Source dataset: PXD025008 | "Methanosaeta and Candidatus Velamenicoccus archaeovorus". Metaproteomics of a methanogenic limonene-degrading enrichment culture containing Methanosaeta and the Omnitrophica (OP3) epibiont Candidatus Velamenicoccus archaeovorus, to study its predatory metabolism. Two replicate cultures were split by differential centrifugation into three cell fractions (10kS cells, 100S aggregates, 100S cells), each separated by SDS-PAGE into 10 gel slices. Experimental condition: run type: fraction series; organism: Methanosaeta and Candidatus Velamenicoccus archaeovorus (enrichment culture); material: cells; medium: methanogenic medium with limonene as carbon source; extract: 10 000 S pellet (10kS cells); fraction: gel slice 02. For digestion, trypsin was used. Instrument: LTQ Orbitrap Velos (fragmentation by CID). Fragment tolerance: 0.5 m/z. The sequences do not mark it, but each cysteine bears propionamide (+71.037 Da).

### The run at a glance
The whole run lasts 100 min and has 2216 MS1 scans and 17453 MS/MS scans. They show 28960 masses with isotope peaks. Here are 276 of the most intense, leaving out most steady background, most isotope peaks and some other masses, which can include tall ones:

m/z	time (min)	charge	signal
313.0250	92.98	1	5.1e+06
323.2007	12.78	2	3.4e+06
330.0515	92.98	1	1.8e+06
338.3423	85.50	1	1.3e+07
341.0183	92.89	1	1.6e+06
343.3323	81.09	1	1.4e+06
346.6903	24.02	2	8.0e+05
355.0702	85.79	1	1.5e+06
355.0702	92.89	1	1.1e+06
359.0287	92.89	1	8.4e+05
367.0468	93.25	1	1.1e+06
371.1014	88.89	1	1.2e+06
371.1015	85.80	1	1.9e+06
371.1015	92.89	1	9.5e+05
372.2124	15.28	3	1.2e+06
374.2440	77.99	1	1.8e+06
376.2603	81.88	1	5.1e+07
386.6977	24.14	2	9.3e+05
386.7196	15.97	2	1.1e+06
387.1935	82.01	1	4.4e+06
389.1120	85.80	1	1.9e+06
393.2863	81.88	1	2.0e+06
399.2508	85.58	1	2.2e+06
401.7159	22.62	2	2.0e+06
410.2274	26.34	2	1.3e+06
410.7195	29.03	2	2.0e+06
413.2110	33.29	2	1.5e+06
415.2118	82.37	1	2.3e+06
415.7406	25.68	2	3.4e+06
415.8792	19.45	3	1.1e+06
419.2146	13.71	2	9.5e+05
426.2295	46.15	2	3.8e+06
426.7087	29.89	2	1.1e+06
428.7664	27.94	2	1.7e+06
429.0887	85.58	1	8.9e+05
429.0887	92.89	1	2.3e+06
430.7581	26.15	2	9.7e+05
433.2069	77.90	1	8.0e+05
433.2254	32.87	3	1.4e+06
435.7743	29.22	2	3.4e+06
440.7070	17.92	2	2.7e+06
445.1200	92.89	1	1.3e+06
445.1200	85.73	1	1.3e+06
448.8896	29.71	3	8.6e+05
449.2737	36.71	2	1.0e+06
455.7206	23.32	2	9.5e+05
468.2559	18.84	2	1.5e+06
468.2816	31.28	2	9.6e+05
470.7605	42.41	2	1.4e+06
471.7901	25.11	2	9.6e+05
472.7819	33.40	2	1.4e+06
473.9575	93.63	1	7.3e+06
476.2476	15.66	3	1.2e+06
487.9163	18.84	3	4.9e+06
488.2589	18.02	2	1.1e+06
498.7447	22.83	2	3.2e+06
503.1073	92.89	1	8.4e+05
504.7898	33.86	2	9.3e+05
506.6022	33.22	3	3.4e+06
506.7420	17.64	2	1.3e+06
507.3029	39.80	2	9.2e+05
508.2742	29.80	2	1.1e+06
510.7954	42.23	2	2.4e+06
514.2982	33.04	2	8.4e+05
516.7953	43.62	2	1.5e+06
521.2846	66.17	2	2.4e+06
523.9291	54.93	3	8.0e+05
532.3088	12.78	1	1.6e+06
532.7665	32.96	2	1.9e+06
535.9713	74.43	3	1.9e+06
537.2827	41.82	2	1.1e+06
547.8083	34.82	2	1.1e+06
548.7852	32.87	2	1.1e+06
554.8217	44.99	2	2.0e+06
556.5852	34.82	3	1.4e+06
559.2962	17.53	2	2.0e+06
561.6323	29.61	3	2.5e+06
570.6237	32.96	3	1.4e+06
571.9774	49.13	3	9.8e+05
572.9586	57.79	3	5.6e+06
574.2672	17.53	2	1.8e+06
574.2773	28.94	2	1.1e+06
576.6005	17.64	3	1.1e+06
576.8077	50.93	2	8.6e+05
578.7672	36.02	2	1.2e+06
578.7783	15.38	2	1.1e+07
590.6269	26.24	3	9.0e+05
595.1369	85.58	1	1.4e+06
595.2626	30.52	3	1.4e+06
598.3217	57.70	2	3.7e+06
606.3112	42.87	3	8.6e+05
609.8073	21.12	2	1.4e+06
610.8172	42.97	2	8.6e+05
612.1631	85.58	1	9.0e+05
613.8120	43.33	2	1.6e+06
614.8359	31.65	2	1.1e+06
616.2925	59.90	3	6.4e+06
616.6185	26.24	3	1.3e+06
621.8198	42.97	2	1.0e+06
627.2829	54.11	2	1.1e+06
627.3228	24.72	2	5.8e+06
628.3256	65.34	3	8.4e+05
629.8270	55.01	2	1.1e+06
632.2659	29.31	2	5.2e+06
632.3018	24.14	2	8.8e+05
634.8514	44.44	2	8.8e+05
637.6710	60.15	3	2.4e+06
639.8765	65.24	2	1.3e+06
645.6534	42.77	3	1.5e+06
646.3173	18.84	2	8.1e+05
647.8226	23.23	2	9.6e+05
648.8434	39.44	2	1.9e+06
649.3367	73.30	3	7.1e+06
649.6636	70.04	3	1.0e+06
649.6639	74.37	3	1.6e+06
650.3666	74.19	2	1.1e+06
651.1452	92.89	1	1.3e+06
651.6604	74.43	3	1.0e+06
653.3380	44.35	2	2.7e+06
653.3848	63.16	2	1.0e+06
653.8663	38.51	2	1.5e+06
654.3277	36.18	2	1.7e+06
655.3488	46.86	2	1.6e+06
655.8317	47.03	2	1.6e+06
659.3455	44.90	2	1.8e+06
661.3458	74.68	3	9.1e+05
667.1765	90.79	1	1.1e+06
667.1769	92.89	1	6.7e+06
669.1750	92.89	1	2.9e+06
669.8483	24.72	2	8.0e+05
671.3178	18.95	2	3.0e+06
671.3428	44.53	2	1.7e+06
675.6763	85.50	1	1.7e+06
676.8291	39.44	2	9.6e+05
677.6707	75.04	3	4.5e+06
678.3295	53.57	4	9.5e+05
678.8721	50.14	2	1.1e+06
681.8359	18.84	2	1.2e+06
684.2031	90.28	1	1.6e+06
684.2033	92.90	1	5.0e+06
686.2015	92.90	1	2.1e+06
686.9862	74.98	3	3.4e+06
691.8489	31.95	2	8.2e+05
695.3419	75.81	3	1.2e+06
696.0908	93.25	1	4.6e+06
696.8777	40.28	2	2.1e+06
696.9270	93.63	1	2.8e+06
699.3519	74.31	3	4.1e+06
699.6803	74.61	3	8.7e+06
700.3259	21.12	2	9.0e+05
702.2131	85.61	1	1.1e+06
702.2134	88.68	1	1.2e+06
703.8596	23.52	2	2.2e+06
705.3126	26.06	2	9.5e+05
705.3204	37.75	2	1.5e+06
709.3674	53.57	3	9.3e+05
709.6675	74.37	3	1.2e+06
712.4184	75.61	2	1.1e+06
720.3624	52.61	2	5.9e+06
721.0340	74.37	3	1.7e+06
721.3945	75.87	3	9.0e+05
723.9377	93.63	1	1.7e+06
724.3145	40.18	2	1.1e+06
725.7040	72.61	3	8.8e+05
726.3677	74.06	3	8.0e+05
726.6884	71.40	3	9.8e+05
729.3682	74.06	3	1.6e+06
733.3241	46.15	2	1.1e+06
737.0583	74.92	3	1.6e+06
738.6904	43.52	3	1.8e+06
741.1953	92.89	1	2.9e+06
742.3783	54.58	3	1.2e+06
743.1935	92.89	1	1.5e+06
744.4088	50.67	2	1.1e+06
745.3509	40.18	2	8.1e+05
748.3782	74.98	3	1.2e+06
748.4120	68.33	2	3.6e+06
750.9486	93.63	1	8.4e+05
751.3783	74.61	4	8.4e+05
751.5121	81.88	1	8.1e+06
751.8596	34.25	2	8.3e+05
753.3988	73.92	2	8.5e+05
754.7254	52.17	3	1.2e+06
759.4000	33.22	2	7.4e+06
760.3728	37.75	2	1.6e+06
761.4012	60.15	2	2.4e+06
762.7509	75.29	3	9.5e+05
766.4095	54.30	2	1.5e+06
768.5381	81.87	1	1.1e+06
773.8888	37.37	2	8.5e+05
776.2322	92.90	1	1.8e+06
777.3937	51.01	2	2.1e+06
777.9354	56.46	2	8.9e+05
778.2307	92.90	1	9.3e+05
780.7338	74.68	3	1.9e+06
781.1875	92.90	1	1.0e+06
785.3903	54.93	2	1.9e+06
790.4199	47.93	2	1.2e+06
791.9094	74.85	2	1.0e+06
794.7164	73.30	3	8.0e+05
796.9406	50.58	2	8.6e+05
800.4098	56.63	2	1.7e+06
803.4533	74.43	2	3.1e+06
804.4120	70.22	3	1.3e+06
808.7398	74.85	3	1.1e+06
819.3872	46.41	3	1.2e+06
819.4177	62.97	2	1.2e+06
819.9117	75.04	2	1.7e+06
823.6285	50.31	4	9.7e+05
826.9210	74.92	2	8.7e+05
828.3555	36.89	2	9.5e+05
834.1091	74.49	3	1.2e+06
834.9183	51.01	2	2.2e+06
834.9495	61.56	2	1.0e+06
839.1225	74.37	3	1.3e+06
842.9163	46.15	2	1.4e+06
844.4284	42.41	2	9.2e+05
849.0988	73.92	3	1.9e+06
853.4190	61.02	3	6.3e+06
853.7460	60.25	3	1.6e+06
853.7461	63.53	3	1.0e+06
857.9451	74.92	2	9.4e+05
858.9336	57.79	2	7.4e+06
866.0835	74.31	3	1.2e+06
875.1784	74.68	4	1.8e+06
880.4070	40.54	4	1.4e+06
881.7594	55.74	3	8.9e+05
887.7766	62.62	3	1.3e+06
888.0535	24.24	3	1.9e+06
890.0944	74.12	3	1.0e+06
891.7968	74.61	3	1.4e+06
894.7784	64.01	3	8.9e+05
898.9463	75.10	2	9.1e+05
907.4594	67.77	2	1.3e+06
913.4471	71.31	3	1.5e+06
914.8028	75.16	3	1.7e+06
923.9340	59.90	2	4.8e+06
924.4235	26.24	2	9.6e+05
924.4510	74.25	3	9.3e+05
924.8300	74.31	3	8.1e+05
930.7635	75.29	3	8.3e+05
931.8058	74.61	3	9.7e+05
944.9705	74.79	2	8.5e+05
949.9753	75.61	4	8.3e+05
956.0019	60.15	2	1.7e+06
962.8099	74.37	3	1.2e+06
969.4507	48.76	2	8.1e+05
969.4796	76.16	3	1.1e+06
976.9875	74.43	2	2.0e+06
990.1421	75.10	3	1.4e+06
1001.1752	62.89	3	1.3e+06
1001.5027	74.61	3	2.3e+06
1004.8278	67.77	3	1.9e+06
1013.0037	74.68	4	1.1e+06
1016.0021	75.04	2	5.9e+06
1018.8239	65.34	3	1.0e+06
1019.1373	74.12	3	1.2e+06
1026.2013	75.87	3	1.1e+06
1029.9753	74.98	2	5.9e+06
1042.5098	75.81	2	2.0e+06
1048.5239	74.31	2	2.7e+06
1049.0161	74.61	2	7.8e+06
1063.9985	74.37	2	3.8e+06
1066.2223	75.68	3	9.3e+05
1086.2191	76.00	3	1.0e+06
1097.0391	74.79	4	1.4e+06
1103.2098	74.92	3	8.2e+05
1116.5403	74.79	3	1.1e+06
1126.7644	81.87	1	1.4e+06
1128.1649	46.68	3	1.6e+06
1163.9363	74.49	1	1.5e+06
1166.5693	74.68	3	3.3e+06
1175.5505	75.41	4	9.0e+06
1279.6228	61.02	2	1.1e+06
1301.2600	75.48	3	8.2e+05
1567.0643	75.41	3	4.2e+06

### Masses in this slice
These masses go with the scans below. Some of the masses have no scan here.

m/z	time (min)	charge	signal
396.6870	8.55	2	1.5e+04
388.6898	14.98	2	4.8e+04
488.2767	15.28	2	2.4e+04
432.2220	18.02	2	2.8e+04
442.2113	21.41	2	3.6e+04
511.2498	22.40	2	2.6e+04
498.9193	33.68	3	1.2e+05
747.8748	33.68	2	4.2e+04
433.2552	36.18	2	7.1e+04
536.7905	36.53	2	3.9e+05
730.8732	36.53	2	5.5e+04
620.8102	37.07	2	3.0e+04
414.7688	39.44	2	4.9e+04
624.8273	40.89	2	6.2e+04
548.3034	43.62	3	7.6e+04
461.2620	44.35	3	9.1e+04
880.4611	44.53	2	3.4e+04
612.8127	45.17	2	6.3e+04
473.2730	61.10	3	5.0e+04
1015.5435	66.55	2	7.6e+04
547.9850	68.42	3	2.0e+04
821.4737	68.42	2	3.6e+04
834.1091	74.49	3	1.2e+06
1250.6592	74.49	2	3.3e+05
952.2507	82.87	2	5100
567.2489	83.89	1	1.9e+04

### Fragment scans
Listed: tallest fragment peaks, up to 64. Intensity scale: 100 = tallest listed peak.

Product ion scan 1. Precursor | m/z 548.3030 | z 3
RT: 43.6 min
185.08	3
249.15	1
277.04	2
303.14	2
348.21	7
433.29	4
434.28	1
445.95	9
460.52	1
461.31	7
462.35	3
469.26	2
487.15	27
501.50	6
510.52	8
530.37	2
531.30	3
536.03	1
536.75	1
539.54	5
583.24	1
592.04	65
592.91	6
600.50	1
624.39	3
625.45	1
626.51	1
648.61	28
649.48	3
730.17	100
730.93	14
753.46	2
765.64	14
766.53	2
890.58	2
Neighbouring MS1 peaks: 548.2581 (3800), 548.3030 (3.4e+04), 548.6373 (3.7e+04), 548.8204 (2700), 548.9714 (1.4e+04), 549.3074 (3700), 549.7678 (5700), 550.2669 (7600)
Best candidate: IAYLYEPTHPAVLR (confidence 99%)
Explained peaks: y_12++ at 730.17 | y_10++ at 592.04 | y_11++ at 648.61 | y_12+++ at 487.15 | y_13++ at 765.64 | y_8++ at 445.95 | y_9++ at 510.52 | b_4 at 461.31 | b_3 at 348.21 | y_9-H2O++ at 501.50 | a_4 at 433.29 | b_2 at 185.08 | b_5 at 624.39 | b_4 isotope at 462.35 | b_6 at 753.46 | y_8 at 890.58 | b_5 isotope at 625.45

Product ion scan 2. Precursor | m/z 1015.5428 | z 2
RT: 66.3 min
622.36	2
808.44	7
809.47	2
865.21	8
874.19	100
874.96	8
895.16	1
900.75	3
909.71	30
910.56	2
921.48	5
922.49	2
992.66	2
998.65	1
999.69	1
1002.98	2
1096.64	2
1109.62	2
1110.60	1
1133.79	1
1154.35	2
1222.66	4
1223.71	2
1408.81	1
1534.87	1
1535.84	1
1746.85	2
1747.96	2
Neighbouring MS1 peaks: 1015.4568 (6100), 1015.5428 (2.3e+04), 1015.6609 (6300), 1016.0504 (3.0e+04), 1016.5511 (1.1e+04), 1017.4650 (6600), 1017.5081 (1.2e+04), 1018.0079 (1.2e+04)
Best candidate: VLAPN[Deamidated]GTENLVIGETFNIK (confidence 65%); or VLAPNGTEN[Deamidated]LVIGETFNIK (confidence 15%)
These differ only in where the modification sits.
Explained peaks, assuming the first: y_16++ at 874.19 | y_17++ at 909.71 | y_7 at 808.44 | y_8 at 921.48 | b_12 at 1222.66 | b_11 at 1109.62 | y_7 isotope at 809.47 | y_8 isotope at 922.49 | b_12 isotope at 1223.71 | y_5 at 622.36 | b_11 isotope at 1110.60 | b_14 at 1408.81

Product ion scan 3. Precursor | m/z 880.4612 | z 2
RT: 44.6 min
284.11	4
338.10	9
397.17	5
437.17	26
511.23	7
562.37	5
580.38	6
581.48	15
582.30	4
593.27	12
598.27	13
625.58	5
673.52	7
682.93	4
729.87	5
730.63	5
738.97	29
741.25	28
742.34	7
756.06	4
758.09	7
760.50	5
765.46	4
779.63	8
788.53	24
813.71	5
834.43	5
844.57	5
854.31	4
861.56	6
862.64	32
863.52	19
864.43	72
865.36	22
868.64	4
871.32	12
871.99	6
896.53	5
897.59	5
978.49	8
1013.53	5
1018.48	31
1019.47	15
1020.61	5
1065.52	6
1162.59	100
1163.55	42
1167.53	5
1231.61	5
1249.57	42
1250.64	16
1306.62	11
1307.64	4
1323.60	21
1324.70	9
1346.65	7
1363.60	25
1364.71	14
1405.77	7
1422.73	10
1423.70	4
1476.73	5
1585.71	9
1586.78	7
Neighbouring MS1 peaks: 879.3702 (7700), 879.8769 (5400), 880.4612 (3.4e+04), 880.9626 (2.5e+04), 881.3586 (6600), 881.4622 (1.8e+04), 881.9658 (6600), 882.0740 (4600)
Best candidate: ALVLNSPSNPCGVVYR (confidence 99%)
Explained peaks: y_10 at 1162.59 | y_7 at 864.43 | y_10 isotope at 1163.55 | y_11 at 1249.57 | y_13++ at 738.97 | y_3 at 437.17 | y_12 at 1363.60 | y_14++ at 788.53 | y_7 isotope at 865.36 | b_13 at 1323.60 | y_11 isotope at 1250.64 | y_12 isotope at 1364.71 | b_6 at 598.27 | y_5 at 593.27 | precursor-H2O++ at 871.32 | b_13-NH3 at 1306.62 | b_14 at 1422.73 | b_13 isotope at 1324.70 | y_2 at 338.10 | b_15 at 1585.71 | y_8 at 978.49 | b_15 isotope at 1586.78 | y_12-NH3 at 1346.65 | b_14-NH3 at 1405.77 | b_5 at 511.23 | b_6-H2O at 580.38 | y_9 at 1065.52 | b_11 at 1167.53 | b_4 at 397.17 | b_9 at 896.53 | y_11-H2O at 1231.61 | y_13 at 1476.73 | b_13-NH3 isotope at 1307.64 | b_14 isotope at 1423.70 | b_3 at 284.11 | b_8-NH3 at 765.46

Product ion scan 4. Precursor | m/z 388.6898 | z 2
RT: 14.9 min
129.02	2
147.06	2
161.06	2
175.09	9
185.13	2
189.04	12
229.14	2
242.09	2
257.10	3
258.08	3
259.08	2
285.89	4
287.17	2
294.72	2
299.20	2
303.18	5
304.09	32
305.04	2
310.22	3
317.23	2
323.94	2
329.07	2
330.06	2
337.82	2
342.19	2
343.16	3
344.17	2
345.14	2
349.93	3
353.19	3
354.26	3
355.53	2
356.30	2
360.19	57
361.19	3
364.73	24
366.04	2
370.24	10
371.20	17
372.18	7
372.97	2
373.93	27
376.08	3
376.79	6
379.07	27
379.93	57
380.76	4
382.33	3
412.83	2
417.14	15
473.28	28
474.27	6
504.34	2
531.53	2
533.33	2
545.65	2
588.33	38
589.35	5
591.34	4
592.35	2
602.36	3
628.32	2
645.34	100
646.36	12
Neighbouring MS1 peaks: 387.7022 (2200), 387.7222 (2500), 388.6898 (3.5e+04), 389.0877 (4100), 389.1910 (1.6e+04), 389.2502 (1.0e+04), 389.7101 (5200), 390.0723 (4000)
Best candidate: MGDLGQR (confidence 99%)
Explained peaks: y_6 at 645.34 | y_3 at 360.19 | precursor-H2O++ at 379.93 | y_5 at 588.33 | b_3 at 304.09 | y_4 at 473.28 | b_4 at 417.14 | b_2 at 189.04 | y_6 isotope at 646.36 | y_1 at 175.09 | y_2 at 303.18 | y_5 isotope at 589.35 | y_3 isotope at 361.19 | b_6 at 602.36 | y_3-NH3 at 343.16 | y_3-H2O at 342.19

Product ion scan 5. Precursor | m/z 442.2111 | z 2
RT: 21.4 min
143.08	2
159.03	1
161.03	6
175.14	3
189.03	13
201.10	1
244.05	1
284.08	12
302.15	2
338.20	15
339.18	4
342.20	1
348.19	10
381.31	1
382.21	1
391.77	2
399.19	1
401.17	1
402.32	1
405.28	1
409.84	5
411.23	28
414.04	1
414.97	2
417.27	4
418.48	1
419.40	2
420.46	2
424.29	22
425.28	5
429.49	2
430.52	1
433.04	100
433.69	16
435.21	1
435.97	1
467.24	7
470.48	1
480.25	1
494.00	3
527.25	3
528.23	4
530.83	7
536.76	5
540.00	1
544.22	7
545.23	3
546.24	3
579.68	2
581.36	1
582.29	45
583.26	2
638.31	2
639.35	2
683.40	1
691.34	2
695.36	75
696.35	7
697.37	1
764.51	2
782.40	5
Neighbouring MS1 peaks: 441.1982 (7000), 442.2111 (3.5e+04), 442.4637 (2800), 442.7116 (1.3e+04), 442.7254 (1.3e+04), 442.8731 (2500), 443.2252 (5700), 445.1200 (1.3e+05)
Best candidate: TSIDEYR (confidence 99%)
Explained peaks: precursor-H2O++ at 433.04 | y_5 at 695.36 | y_4 at 582.29 | y_2 at 338.20 | b_2 at 189.03 | b_3-H2O at 284.08 | y_5++ at 348.19 | y_5 isotope at 696.35 | y_3 at 467.24 | a_2 at 161.03 | y_6 at 782.40 | b_5-H2O at 528.23 | b_4 at 417.27 | y_1 at 175.14 | b_5 at 546.24 | b_3 at 302.15 | y_4 isotope at 583.26 | y_6++ at 391.77

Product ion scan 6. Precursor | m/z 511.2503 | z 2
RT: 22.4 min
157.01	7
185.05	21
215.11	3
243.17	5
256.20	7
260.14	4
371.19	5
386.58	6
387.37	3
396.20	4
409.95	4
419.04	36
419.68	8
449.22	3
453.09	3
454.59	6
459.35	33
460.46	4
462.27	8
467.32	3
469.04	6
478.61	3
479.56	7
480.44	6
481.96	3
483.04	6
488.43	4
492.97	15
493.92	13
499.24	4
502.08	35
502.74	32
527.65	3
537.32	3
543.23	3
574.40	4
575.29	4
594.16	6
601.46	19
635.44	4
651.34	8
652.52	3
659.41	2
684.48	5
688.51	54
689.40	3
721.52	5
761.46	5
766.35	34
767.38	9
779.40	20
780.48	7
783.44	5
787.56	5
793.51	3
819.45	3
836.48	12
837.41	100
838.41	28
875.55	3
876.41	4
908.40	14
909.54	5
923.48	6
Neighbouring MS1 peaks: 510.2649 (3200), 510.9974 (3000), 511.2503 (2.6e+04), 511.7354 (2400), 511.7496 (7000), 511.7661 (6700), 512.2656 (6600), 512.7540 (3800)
Best candidate: IAAN[Deamidated]GDFANK (confidence 99%)
Explained peaks: y_8 at 837.41 | y_8++ at 419.04 | precursor-H2O++ at 502.08 | y_7 at 766.35 | y_8 isotope at 838.41 | b_2 at 185.05 | y_9 at 908.40 | y_7 isotope at 767.38 | y_6 at 651.34 | y_4-NH3 at 462.27 | b_3 at 256.20 | y_9 isotope at 909.54 | b_8 at 761.46 | y_2-H2O at 243.17 | b_4 at 371.19 | b_9 at 875.55 | b_6 at 543.23 | y_6 isotope at 652.52 | y_8-H2O at 819.45

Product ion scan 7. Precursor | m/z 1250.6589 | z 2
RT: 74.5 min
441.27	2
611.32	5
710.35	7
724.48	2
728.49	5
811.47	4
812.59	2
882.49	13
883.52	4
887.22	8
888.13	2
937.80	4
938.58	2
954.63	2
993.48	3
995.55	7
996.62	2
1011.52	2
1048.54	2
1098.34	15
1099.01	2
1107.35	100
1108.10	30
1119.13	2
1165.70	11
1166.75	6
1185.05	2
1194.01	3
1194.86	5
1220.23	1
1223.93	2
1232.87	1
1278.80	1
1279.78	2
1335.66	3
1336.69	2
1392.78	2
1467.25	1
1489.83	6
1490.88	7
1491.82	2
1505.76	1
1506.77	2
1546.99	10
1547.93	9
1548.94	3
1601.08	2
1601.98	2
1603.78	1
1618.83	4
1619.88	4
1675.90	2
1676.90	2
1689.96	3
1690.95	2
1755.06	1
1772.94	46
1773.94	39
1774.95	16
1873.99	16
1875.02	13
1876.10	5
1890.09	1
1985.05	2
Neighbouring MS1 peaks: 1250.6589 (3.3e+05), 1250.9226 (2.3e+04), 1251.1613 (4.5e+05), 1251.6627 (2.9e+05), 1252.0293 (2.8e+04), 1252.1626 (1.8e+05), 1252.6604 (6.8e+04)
Best candidate: ICPIETPEGPNIGLIASLTTYAR (confidence 99%)
Explained peaks: y_21++ at 1107.35 | y_17 at 1772.94 | y_17 isotope at 1773.94 | y_18 at 1873.99 | y_21-H2O++ at 1098.34 | y_18 isotope at 1875.02 | y_8 at 882.49 | y_11 at 1165.70 | y_15 at 1546.99 | y_15 isotope at 1547.93 | y_17++ at 887.22 | y_14 isotope at 1490.88 | y_9 at 995.55 | b_6-H2O at 710.35 | y_14 at 1489.83 | y_11 isotope at 1166.75 | b_6 at 728.49 | y_5 at 611.32 | b_15 isotope at 1619.88 | y_8 isotope at 883.52 | y_18++ at 937.80 | y_7 at 811.47 | b_15 at 1618.83 | b_12 at 1335.66 | y_22++ at 1194.01 | b_9-H2O at 993.48 | b_16 at 1689.96 | b_12 isotope at 1336.69 | y_19-H2O at 1985.05 | y_7 isotope at 812.59 | b_9 at 1011.52 | b_8 at 954.63 | y_6 at 724.48 | b_16 isotope at 1690.95 | y_9 isotope at 996.62 | b_18 at 1890.09 | b_14 at 1505.76

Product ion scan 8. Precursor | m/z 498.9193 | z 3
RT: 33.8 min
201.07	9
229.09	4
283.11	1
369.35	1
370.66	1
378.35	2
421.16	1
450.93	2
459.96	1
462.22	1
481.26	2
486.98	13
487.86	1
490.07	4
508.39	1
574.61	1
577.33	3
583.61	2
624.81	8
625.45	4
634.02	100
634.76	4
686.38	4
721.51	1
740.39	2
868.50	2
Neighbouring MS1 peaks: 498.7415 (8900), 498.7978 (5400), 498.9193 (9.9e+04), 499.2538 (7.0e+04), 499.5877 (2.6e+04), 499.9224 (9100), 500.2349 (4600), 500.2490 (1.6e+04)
Best candidate: DITRPATYDISDK (confidence 99%)
Explained peaks: y_11++ at 634.02 | a_2 at 201.07 | y_11-H2O++ at 624.81 | b_2 at 229.09 | y_5 at 577.33 | y_6 at 740.39

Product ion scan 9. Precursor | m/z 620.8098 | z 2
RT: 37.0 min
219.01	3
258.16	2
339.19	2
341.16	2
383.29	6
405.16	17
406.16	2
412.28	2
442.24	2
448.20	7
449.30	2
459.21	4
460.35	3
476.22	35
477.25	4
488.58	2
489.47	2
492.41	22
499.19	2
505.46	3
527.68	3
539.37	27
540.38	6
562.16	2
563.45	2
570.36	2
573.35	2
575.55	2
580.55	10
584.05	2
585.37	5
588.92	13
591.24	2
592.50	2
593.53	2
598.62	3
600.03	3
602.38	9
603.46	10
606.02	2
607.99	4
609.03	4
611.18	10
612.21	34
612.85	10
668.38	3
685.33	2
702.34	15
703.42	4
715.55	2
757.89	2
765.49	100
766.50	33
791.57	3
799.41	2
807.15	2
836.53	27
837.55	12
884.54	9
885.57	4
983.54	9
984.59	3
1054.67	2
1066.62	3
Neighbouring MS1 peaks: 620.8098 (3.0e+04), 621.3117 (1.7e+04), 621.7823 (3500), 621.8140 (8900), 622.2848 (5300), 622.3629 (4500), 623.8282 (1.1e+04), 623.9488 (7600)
Best candidate: WAM[Oxidation]APEPPGIR (confidence 99%)
Explained peaks: y_7 at 765.49 | b_4 at 476.22 | precursor-H2O++ at 612.21 | y_7 isotope at 766.50 | y_8 at 836.53 | y_5 at 539.37 | y_9++ at 492.41 | b_3 at 405.16 | b_6 at 702.34 | y_8 isotope at 837.55 | y_9 at 983.54 | a_4 at 448.20 | y_5 isotope at 540.38 | y_7++ at 383.29 | b_4 isotope at 477.25 | b_4-NH3 at 459.21 | b_6 isotope at 703.42 | y_6 at 668.38 | y_9 isotope at 984.59 | b_10 at 1066.62 | b_6-NH3 at 685.33 | b_3 isotope at 406.16 | b_7 at 799.41 | b_2 at 258.16

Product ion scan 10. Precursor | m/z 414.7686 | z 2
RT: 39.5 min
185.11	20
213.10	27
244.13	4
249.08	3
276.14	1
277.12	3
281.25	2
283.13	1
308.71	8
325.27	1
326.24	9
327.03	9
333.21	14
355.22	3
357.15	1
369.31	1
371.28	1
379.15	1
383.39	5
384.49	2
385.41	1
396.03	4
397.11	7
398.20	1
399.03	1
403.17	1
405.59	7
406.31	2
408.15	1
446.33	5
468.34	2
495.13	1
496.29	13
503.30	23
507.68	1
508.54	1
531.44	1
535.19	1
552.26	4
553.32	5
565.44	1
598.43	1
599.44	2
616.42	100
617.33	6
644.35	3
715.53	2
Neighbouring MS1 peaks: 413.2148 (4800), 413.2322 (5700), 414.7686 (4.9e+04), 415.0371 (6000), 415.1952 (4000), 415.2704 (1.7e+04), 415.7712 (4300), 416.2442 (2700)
Best candidate: LVLGLGTR (confidence 99%)
Explained peaks: y_6 at 616.42 | b_2 at 213.10 | y_5 at 503.30 | a_2 at 185.11 | y_3 at 333.21 | b_5 at 496.29 | b_3 at 326.24 | y_6++ at 308.71 | y_6 isotope at 617.33 | b_4 at 383.39 | y_4 at 446.33 | b_6 at 553.32 | a_4 at 355.22 | a_5 at 468.34 | y_7 at 715.53

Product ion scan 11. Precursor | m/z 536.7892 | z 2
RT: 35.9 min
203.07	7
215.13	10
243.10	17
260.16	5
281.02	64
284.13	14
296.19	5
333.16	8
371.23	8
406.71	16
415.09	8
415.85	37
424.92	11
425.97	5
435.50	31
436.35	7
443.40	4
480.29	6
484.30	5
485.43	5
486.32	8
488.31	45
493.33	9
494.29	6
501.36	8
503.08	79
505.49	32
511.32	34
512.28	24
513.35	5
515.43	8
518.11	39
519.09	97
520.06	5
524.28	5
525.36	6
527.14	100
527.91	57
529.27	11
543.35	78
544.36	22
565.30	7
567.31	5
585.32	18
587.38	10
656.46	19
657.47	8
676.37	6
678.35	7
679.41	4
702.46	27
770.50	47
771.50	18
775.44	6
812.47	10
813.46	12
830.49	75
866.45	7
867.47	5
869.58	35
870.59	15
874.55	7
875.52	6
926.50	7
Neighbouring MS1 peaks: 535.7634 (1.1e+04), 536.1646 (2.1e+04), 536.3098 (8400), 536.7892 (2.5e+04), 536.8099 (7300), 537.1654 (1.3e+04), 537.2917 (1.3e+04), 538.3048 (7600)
Best candidate: LEQDVPLMK (confidence 99%)
Explained peaks: y_7 at 830.49 | y_4 at 488.31 | y_7++ at 415.85 | y_6 at 702.46 | b_5 at 585.32 | b_2 at 243.10 | y_7-H2O++ at 406.71 | y_7-NH3 at 813.46 | y_7-H2O at 812.47 | a_2 at 215.13 | y_5 at 587.38 | b_4 at 486.32 | b_3 at 371.23 | b_8 at 926.50 | y_8++ at 480.29 | b_5-H2O at 567.31 | y_2-H2O at 260.16

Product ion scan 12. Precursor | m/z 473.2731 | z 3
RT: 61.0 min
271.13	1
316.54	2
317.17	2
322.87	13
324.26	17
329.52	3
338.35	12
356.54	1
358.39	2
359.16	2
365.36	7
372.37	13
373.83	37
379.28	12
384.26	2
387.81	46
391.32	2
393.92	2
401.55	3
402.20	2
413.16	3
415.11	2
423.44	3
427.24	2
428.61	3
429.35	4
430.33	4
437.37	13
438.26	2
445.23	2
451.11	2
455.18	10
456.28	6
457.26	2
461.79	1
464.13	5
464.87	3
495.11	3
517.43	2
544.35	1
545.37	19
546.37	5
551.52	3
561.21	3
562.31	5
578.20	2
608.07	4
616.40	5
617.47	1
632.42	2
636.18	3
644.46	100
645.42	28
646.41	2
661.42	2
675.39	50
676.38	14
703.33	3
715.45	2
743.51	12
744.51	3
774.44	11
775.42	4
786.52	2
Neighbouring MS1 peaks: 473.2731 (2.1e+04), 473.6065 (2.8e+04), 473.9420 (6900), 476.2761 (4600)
Best candidate: FDKGNIVVDLLGK (confidence 99%)
Explained peaks: y_6 at 644.46 | b_6 at 675.39 | b_7++ at 387.81 | y_6 isotope at 645.42 | y_5 at 545.37 | b_6 isotope at 676.38 | y_7++ at 372.37 | y_6++ at 322.87 | b_8++ at 437.37 | b_6++ at 338.35 | y_7 at 743.51 | b_7 at 774.44 | y_5 isotope at 546.37 | b_5 at 562.31 | y_4 at 430.33 | b_7 isotope at 775.42 | y_7 isotope at 744.51 | y_3 at 317.17

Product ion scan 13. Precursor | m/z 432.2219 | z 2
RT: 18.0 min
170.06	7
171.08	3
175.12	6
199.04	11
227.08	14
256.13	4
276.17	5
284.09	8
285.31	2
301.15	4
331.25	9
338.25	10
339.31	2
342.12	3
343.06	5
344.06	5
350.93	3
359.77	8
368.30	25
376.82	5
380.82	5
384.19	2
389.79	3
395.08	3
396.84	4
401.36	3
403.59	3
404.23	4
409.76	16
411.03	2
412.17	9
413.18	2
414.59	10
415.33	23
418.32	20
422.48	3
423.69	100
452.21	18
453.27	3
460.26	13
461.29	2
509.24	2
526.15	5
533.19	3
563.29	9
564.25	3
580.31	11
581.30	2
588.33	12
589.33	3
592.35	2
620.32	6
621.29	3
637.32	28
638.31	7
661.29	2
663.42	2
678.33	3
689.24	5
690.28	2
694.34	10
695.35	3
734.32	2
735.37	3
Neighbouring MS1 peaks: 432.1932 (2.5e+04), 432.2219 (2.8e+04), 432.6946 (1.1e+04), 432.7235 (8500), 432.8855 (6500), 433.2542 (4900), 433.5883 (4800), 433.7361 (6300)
Best candidate: AGFQEGVR (confidence 99%)
Explained peaks: precursor-H2O++ at 423.69 | y_6++ at 368.30 | y_4 at 460.26 | y_5 at 588.33 | y_3 at 331.25 | y_1 at 175.12 | b_3 at 276.17 | b_7 at 689.24 | b_4 at 404.23 | y_6 at 735.37 | b_5 at 533.19 | y_5 isotope at 589.33 | y_4 isotope at 461.29 | b_7 isotope at 690.28

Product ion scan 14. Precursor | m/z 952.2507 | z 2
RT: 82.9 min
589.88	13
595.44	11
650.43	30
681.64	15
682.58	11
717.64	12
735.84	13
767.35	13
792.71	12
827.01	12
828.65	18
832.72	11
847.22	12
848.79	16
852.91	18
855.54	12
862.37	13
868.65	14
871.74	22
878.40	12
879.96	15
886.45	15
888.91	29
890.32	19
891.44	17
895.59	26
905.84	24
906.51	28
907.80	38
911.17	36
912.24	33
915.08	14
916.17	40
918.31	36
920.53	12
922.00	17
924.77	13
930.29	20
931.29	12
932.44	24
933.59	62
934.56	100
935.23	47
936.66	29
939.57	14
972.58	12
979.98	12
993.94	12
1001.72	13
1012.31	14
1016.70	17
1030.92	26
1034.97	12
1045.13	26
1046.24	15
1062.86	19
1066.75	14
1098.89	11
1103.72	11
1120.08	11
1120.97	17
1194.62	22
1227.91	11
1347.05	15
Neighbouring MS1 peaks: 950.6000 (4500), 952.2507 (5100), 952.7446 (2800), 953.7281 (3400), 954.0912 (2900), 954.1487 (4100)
Best candidate: no reliable match

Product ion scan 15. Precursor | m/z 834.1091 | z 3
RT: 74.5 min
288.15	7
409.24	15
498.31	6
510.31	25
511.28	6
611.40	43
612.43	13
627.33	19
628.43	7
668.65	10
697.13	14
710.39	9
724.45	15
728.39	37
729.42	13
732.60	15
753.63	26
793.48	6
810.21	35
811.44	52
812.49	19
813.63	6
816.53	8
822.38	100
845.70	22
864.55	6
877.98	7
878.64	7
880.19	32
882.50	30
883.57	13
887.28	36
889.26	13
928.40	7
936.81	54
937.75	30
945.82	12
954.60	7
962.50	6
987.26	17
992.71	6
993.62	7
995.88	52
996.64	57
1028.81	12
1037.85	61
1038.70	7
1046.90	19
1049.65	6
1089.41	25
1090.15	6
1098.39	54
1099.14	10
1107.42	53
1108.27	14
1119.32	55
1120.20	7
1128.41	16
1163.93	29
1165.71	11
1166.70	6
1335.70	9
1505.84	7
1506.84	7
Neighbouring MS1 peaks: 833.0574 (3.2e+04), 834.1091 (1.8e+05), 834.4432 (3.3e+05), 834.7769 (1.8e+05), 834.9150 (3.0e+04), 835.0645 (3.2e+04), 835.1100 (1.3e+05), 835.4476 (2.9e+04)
Same neutral mass as scan 7, in a different charge state and at about the same time. Recurring here: that scan's b_14, y_5, y_6, y_7, y_8, y_11, y_17++ and y_21++.
Best candidate: ICPIETPEGPNIGLIASLTTYAR (confidence 99%)
Explained peaks: b_20-H2O++ at 1037.85 | b_21-H2O++ at 1119.32 | y_21++ at 1107.42 | y_7 at 811.44 | b_19++ at 995.88 | y_5 at 611.40 | b_6 at 728.39 | y_17++ at 887.28 | b_15++ at 810.21 | b_17-H2O++ at 880.19 | y_8 at 882.50 | b_22++ at 1163.93 | b_14++ at 753.63 | y_4 at 510.31 | b_16++ at 845.70 | b_5 at 627.33 | b_20++ at 1046.90 | y_7 isotope at 812.49 | b_19-H2O++ at 987.26 | b_21++ at 1128.41 | y_3 at 409.24 | y_6 at 724.45 | y_13++ or b_13++ at 697.13 | b_17++ at 889.26 | y_5 isotope at 612.43 | y_8 isotope at 883.57 | b_6 isotope at 729.42 | b_18++ at 945.82 | y_11 at 1165.71 | b_12++ at 668.65 | b_12 at 1335.70 | b_6-H2O at 710.39 | b_14 isotope at 1506.84 | b_5 isotope at 628.43 | b_8 at 954.60 | b_14 at 1505.84 | y_17-H2O++ at 877.98 | b_2 at 288.15 | y_7-H2O at 793.48 | y_8-H2O at 864.55 | y_11 isotope at 1166.70 | y_4 isotope at 511.28 | b_4 at 498.31 | y_20-H2O++ at 1049.65

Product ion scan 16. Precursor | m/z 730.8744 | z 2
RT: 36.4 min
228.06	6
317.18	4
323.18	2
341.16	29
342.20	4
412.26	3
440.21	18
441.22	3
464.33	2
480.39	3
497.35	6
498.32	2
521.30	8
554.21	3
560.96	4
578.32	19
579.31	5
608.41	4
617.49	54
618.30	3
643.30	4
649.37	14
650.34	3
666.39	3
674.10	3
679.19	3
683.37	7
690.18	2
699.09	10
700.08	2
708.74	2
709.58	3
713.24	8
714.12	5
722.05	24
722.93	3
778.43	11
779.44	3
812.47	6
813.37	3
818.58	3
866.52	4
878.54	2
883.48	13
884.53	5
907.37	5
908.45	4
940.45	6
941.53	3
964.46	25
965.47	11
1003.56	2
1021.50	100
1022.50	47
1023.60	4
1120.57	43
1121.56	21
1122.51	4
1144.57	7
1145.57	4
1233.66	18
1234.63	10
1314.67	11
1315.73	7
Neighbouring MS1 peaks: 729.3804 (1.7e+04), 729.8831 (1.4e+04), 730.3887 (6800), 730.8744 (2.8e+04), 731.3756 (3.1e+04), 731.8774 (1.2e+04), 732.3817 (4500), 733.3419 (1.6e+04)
Best candidate: NILVGGEEAGGM[Oxidation]GLK (confidence 99%)
Explained peaks: y_11 at 1021.50 | y_13++ at 617.49 | y_11 isotope at 1022.50 | y_12 at 1120.57 | b_3 at 341.16 | y_10 at 964.46 | precursor-H2O++ at 722.05 | y_12 isotope at 1121.56 | y_6 at 578.32 | b_4 at 440.21 | y_13 at 1233.66 | y_7 at 649.37 | b_9 at 883.48 | b_14 at 1314.67 | y_8 at 778.43 | y_10 isotope at 965.47 | y_13 isotope at 1234.63 | y_5 at 521.30 | b_14 isotope at 1315.73 | b_12 at 1144.57 | b_7 at 683.37 | b_8 at 812.47 | b_2 at 228.06 | b_5 at 497.35 | b_10 at 940.45 | y_9 at 907.37 | b_9 isotope at 884.53 | y_6 isotope at 579.31 | b_9-NH3 at 866.52 | y_9 isotope at 908.45 | y_12++ at 560.96 | y_3 at 317.18 | b_12 isotope at 1145.57 | b_6 at 554.21 | b_7-NH3 at 666.39 | b_10 isotope at 941.53 | y_8 isotope at 779.44 | a_4 at 412.26 | b_8 isotope at 813.37 | y_7 isotope at 650.34 | b_5-NH3 at 480.39 | b_4 isotope at 441.22 | y_11-H2O at 1003.56 | b_3-H2O at 323.18 | y_4 at 464.33 | b_5 isotope at 498.32

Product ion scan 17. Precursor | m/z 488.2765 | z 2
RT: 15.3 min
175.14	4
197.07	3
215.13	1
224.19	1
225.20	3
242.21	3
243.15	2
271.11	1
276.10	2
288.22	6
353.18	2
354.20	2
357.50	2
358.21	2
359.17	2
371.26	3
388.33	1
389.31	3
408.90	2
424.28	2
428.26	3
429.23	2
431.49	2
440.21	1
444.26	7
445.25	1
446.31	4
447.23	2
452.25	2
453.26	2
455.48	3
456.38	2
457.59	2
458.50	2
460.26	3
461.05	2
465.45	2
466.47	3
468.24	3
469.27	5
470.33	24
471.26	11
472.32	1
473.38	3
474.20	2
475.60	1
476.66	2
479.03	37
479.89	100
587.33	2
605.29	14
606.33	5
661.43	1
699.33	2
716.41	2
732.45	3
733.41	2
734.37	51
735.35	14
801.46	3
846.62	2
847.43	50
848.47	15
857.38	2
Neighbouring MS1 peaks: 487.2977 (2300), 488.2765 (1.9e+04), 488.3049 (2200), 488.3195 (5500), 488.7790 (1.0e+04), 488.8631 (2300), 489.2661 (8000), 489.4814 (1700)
Best candidate: KLEDTTIR (confidence 99%)
Explained peaks: y_6 at 734.37 | y_7 at 847.43 | precursor-H2O++ at 479.03 | y_7 isotope at 848.47 | y_5 at 605.29 | y_6 isotope at 735.35 | y_2 at 288.22 | b_4-NH3 at 469.27 | y_5 isotope at 606.33 | y_1 at 175.14 | b_4-H2O at 468.24 | b_7 at 801.46 | b_2 at 242.21 | y_3 at 389.31 | b_2-NH3 at 225.20 | y_4-NH3 at 473.38 | b_3-H2O at 353.18

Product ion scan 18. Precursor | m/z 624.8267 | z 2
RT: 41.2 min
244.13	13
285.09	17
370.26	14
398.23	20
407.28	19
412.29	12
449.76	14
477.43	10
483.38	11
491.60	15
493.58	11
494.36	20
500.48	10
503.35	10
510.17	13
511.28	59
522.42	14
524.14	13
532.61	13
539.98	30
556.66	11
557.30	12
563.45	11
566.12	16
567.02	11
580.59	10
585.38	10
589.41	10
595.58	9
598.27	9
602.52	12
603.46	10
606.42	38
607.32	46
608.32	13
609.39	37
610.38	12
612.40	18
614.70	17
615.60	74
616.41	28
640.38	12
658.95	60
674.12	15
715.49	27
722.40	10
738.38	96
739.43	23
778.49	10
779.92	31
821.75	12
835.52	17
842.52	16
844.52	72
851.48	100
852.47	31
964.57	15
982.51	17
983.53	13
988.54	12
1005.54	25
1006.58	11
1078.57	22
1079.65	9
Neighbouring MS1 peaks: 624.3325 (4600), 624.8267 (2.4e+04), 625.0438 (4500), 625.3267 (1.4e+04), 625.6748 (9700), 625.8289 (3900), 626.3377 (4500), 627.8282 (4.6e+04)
Best candidate: VANLLESDYPK (confidence 99%)
Explained peaks: y_7 at 851.48 | y_6 at 738.38 | precursor-H2O++ at 615.60 | b_5 at 511.28 | y_5 at 609.39 | y_7 isotope at 852.47 | y_9++ at 539.98 | b_9 at 1005.54 | y_6 isotope at 739.43 | y_9 at 1078.57 | b_5-NH3 at 494.36 | b_4 at 398.23 | y_3 at 407.28 | b_3 at 285.09 | b_8 at 842.52 | y_8 at 964.57 | a_4 at 370.26 | y_4 at 522.42 | y_2 at 244.13 | b_6 at 640.38 | b_9-NH3 at 988.54 | y_5 isotope at 610.38 | b_9 isotope at 1006.58 | y_9 isotope at 1079.65

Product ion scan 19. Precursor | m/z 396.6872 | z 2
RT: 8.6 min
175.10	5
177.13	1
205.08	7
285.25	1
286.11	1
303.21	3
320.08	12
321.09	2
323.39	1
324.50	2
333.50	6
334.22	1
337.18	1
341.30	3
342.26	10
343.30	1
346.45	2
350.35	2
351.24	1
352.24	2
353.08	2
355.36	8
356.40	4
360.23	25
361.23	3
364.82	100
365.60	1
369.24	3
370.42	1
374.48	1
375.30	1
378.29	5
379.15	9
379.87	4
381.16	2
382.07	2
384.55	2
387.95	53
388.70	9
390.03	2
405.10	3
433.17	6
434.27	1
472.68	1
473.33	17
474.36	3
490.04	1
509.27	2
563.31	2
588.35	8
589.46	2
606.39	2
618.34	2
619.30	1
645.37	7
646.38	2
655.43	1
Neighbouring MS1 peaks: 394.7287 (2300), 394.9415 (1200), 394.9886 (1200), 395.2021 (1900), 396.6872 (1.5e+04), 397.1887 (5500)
Relative to scan 4, this peptide measures about 15.99 Da heavier. Recurring here: that scan's y_1, y_2, y_3, y_4, y_5 and y_6. Shifted by that mass: that scan's b_2 to 205.08, b_3 to 320.08, b_4 to 433.17, b_6 to 618.34.
Best candidate: M[Oxidation]GDLGQR (confidence 99%)
Explained peaks: precursor-H2O++ at 387.95 | y_3 at 360.23 | y_4 at 473.33 | b_3 at 320.08 | y_3-H2O at 342.26 | y_5 at 588.35 | b_2 at 205.08 | y_6 at 645.37 | b_4 at 433.17 | y_1 at 175.10 | y_2 at 303.21 | y_4 isotope at 474.36 | y_3 isotope at 361.23 | b_6 at 618.34 | y_6 isotope at 646.38 | y_5 isotope at 589.46 | b_4 isotope at 434.27 | b_6 isotope at 619.30

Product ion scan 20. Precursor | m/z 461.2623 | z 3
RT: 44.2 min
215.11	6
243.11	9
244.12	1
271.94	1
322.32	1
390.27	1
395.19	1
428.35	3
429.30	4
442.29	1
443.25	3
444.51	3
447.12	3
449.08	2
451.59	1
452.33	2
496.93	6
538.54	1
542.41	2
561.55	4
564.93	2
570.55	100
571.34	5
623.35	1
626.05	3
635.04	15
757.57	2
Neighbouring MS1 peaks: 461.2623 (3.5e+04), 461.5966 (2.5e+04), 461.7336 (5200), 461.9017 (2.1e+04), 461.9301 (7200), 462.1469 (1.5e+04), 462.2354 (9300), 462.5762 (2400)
Best candidate: LEFVSYTLGKPK (confidence 99%)
Explained peaks: y_10++ at 570.55 | y_11++ at 635.04 | b_2 at 243.11 | y_4 at 429.30 | y_8++ at 447.12 | y_11-H2O++ at 626.05 | y_5 at 542.41

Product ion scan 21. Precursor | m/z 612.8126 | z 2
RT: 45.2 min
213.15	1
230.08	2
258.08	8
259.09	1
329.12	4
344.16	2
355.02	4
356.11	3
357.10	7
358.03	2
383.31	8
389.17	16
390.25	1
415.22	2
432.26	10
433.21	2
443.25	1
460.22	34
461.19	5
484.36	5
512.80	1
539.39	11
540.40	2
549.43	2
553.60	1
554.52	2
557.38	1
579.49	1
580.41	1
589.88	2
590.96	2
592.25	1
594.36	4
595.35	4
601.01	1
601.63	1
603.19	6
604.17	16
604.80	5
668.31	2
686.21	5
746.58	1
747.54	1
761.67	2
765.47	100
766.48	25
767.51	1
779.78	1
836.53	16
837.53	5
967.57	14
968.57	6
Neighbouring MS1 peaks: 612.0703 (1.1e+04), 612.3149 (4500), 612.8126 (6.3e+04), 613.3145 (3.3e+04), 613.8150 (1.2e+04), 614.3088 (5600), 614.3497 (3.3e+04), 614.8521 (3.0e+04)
Against scan 9, the neutral mass is about 15.99 Da lighter. Recurring here: that scan's b_2, y_5, y_7, y_7++ and y_8. Moved by the same mass, divided by the ion's charge: scan 9's b_3 to 389.17, b_4 to 460.22, b_6 to 686.21, y_9 to 967.57, y_9++ to 484.36.
Best candidate: WAMAPEPPGIR (confidence 99%)
Explained peaks: y_7 at 765.47 | b_4 at 460.22 | y_7 isotope at 766.48 | y_8 at 836.53 | b_3 at 389.17 | precursor-H2O++ at 604.17 | y_9 at 967.57 | y_5 at 539.39 | a_4 at 432.26 | b_2 at 258.08 | y_7++ at 383.31 | y_9 isotope at 968.57 | y_8 isotope at 837.53 | b_4 isotope at 461.19 | b_6 at 686.21 | y_9++ at 484.36 | a_2 at 230.08 | y_5 isotope at 540.40 | b_3 isotope at 390.25

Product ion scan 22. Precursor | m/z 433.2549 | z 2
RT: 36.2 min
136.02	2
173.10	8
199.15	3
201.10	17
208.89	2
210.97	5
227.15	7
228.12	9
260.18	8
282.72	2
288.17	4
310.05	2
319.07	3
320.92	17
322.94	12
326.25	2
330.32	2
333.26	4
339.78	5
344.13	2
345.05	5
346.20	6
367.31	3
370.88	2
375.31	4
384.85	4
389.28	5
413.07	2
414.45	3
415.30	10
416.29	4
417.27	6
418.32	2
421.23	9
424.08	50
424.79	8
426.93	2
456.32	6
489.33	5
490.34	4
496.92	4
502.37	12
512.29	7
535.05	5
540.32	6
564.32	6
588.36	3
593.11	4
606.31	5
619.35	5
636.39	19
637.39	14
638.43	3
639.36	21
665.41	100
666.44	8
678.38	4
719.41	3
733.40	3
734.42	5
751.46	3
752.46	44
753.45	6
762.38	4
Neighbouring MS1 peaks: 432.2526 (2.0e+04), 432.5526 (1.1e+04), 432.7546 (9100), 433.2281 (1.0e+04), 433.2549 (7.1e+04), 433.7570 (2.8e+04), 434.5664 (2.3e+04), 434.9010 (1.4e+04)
Best candidate: ISYIEIK (confidence 99%)
Explained peaks: y_5 at 665.41 | precursor-H2O++ at 424.08 | y_6 at 752.46 | b_2 at 201.10 | y_4 at 502.37 | a_2 at 173.10 | y_2 at 260.18 | y_5 isotope at 666.44 | y_6 isotope at 753.45 | b_3-H2O at 346.20 | y_6-H2O at 734.42 | y_3 at 389.28 | b_5 at 606.31 | b_5-H2O at 588.36 | b_6 at 719.41 | imm(Y) at 136.02

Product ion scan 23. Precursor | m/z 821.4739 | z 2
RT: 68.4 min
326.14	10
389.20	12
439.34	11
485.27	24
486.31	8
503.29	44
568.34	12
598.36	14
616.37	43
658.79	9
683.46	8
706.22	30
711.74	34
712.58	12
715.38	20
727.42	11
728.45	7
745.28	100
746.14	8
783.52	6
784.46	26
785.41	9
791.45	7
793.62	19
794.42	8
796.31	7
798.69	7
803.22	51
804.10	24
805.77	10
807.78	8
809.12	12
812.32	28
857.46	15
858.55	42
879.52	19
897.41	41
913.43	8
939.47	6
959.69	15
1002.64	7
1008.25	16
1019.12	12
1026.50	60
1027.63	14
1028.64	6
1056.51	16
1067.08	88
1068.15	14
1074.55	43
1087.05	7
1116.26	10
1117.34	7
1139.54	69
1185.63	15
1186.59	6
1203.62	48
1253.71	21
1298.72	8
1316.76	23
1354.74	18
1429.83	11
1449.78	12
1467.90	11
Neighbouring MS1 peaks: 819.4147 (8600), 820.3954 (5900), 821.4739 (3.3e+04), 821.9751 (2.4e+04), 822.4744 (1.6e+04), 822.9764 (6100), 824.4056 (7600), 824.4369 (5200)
Best candidate: LVIIEDTLELNTLR (confidence 99%)
Explained peaks: y_6 at 745.28 | b_10 at 1139.54 | b_9 at 1026.50 | y_10 at 1203.62 | y_4 at 503.29 | y_5 at 616.37 | y_9 at 1074.55 | y_7 at 858.55 | b_8 at 897.41 | precursor-H2O++ at 812.32 | b_7 at 784.46 | y_4-H2O at 485.27 | y_11 at 1316.76 | b_11 at 1253.71 | y_12++ at 715.38 | b_8-H2O at 879.52 | b_12 at 1354.74 | y_9-H2O at 1056.51 | y_8 at 959.69 | y_10-H2O at 1185.63 | y_5-H2O at 598.36 | b_9 isotope at 1027.63 | b_5 at 568.34 | y_3 at 389.20 | b_13-H2O at 1449.78 | b_4 at 439.34 | y_6-H2O at 727.42 | y_12 at 1429.83 | b_13 at 1467.90 | b_3 at 326.14 | b_7 isotope at 785.41 | y_11++ at 658.79 | y_4-H2O isotope at 486.31 | y_11-H2O at 1298.72 | y_6 isotope at 746.14 | b_6 at 683.46

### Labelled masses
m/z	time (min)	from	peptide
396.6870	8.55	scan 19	M[Oxidation]GDLGQR
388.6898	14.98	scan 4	MGDLGQR
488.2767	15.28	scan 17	KLEDTTIR
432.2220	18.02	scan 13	AGFQEGVR
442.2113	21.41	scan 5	TSIDEYR
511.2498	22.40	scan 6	IAAN[Deamidated]GDFANK
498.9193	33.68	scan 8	DITRPATYDISDK
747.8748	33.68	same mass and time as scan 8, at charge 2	DITRPATYDISDK
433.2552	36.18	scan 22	ISYIEIK
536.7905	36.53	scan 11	LEQDVPLMK
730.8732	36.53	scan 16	NILVGGEEAGGM[Oxidation]GLK
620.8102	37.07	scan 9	WAM[Oxidation]APEPPGIR
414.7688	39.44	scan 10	LVLGLGTR
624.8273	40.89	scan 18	VANLLESDYPK
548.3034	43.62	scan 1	IAYLYEPTHPAVLR
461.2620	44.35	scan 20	LEFVSYTLGKPK
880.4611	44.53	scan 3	ALVLNSPSNPCGVVYR
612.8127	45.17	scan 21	WAMAPEPPGIR
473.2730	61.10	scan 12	FDKGNIVVDLLGK
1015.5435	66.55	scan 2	VLAPN[Deamidated]GTENLVIGETFNIK (site uncertain)
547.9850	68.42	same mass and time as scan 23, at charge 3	LVIIEDTLELNTLR
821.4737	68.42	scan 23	LVIIEDTLELNTLR
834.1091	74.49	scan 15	ICPIETPEGPNIGLIASLTTYAR
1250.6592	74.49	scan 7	ICPIETPEGPNIGLIASLTTYAR
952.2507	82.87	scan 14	unlabelled
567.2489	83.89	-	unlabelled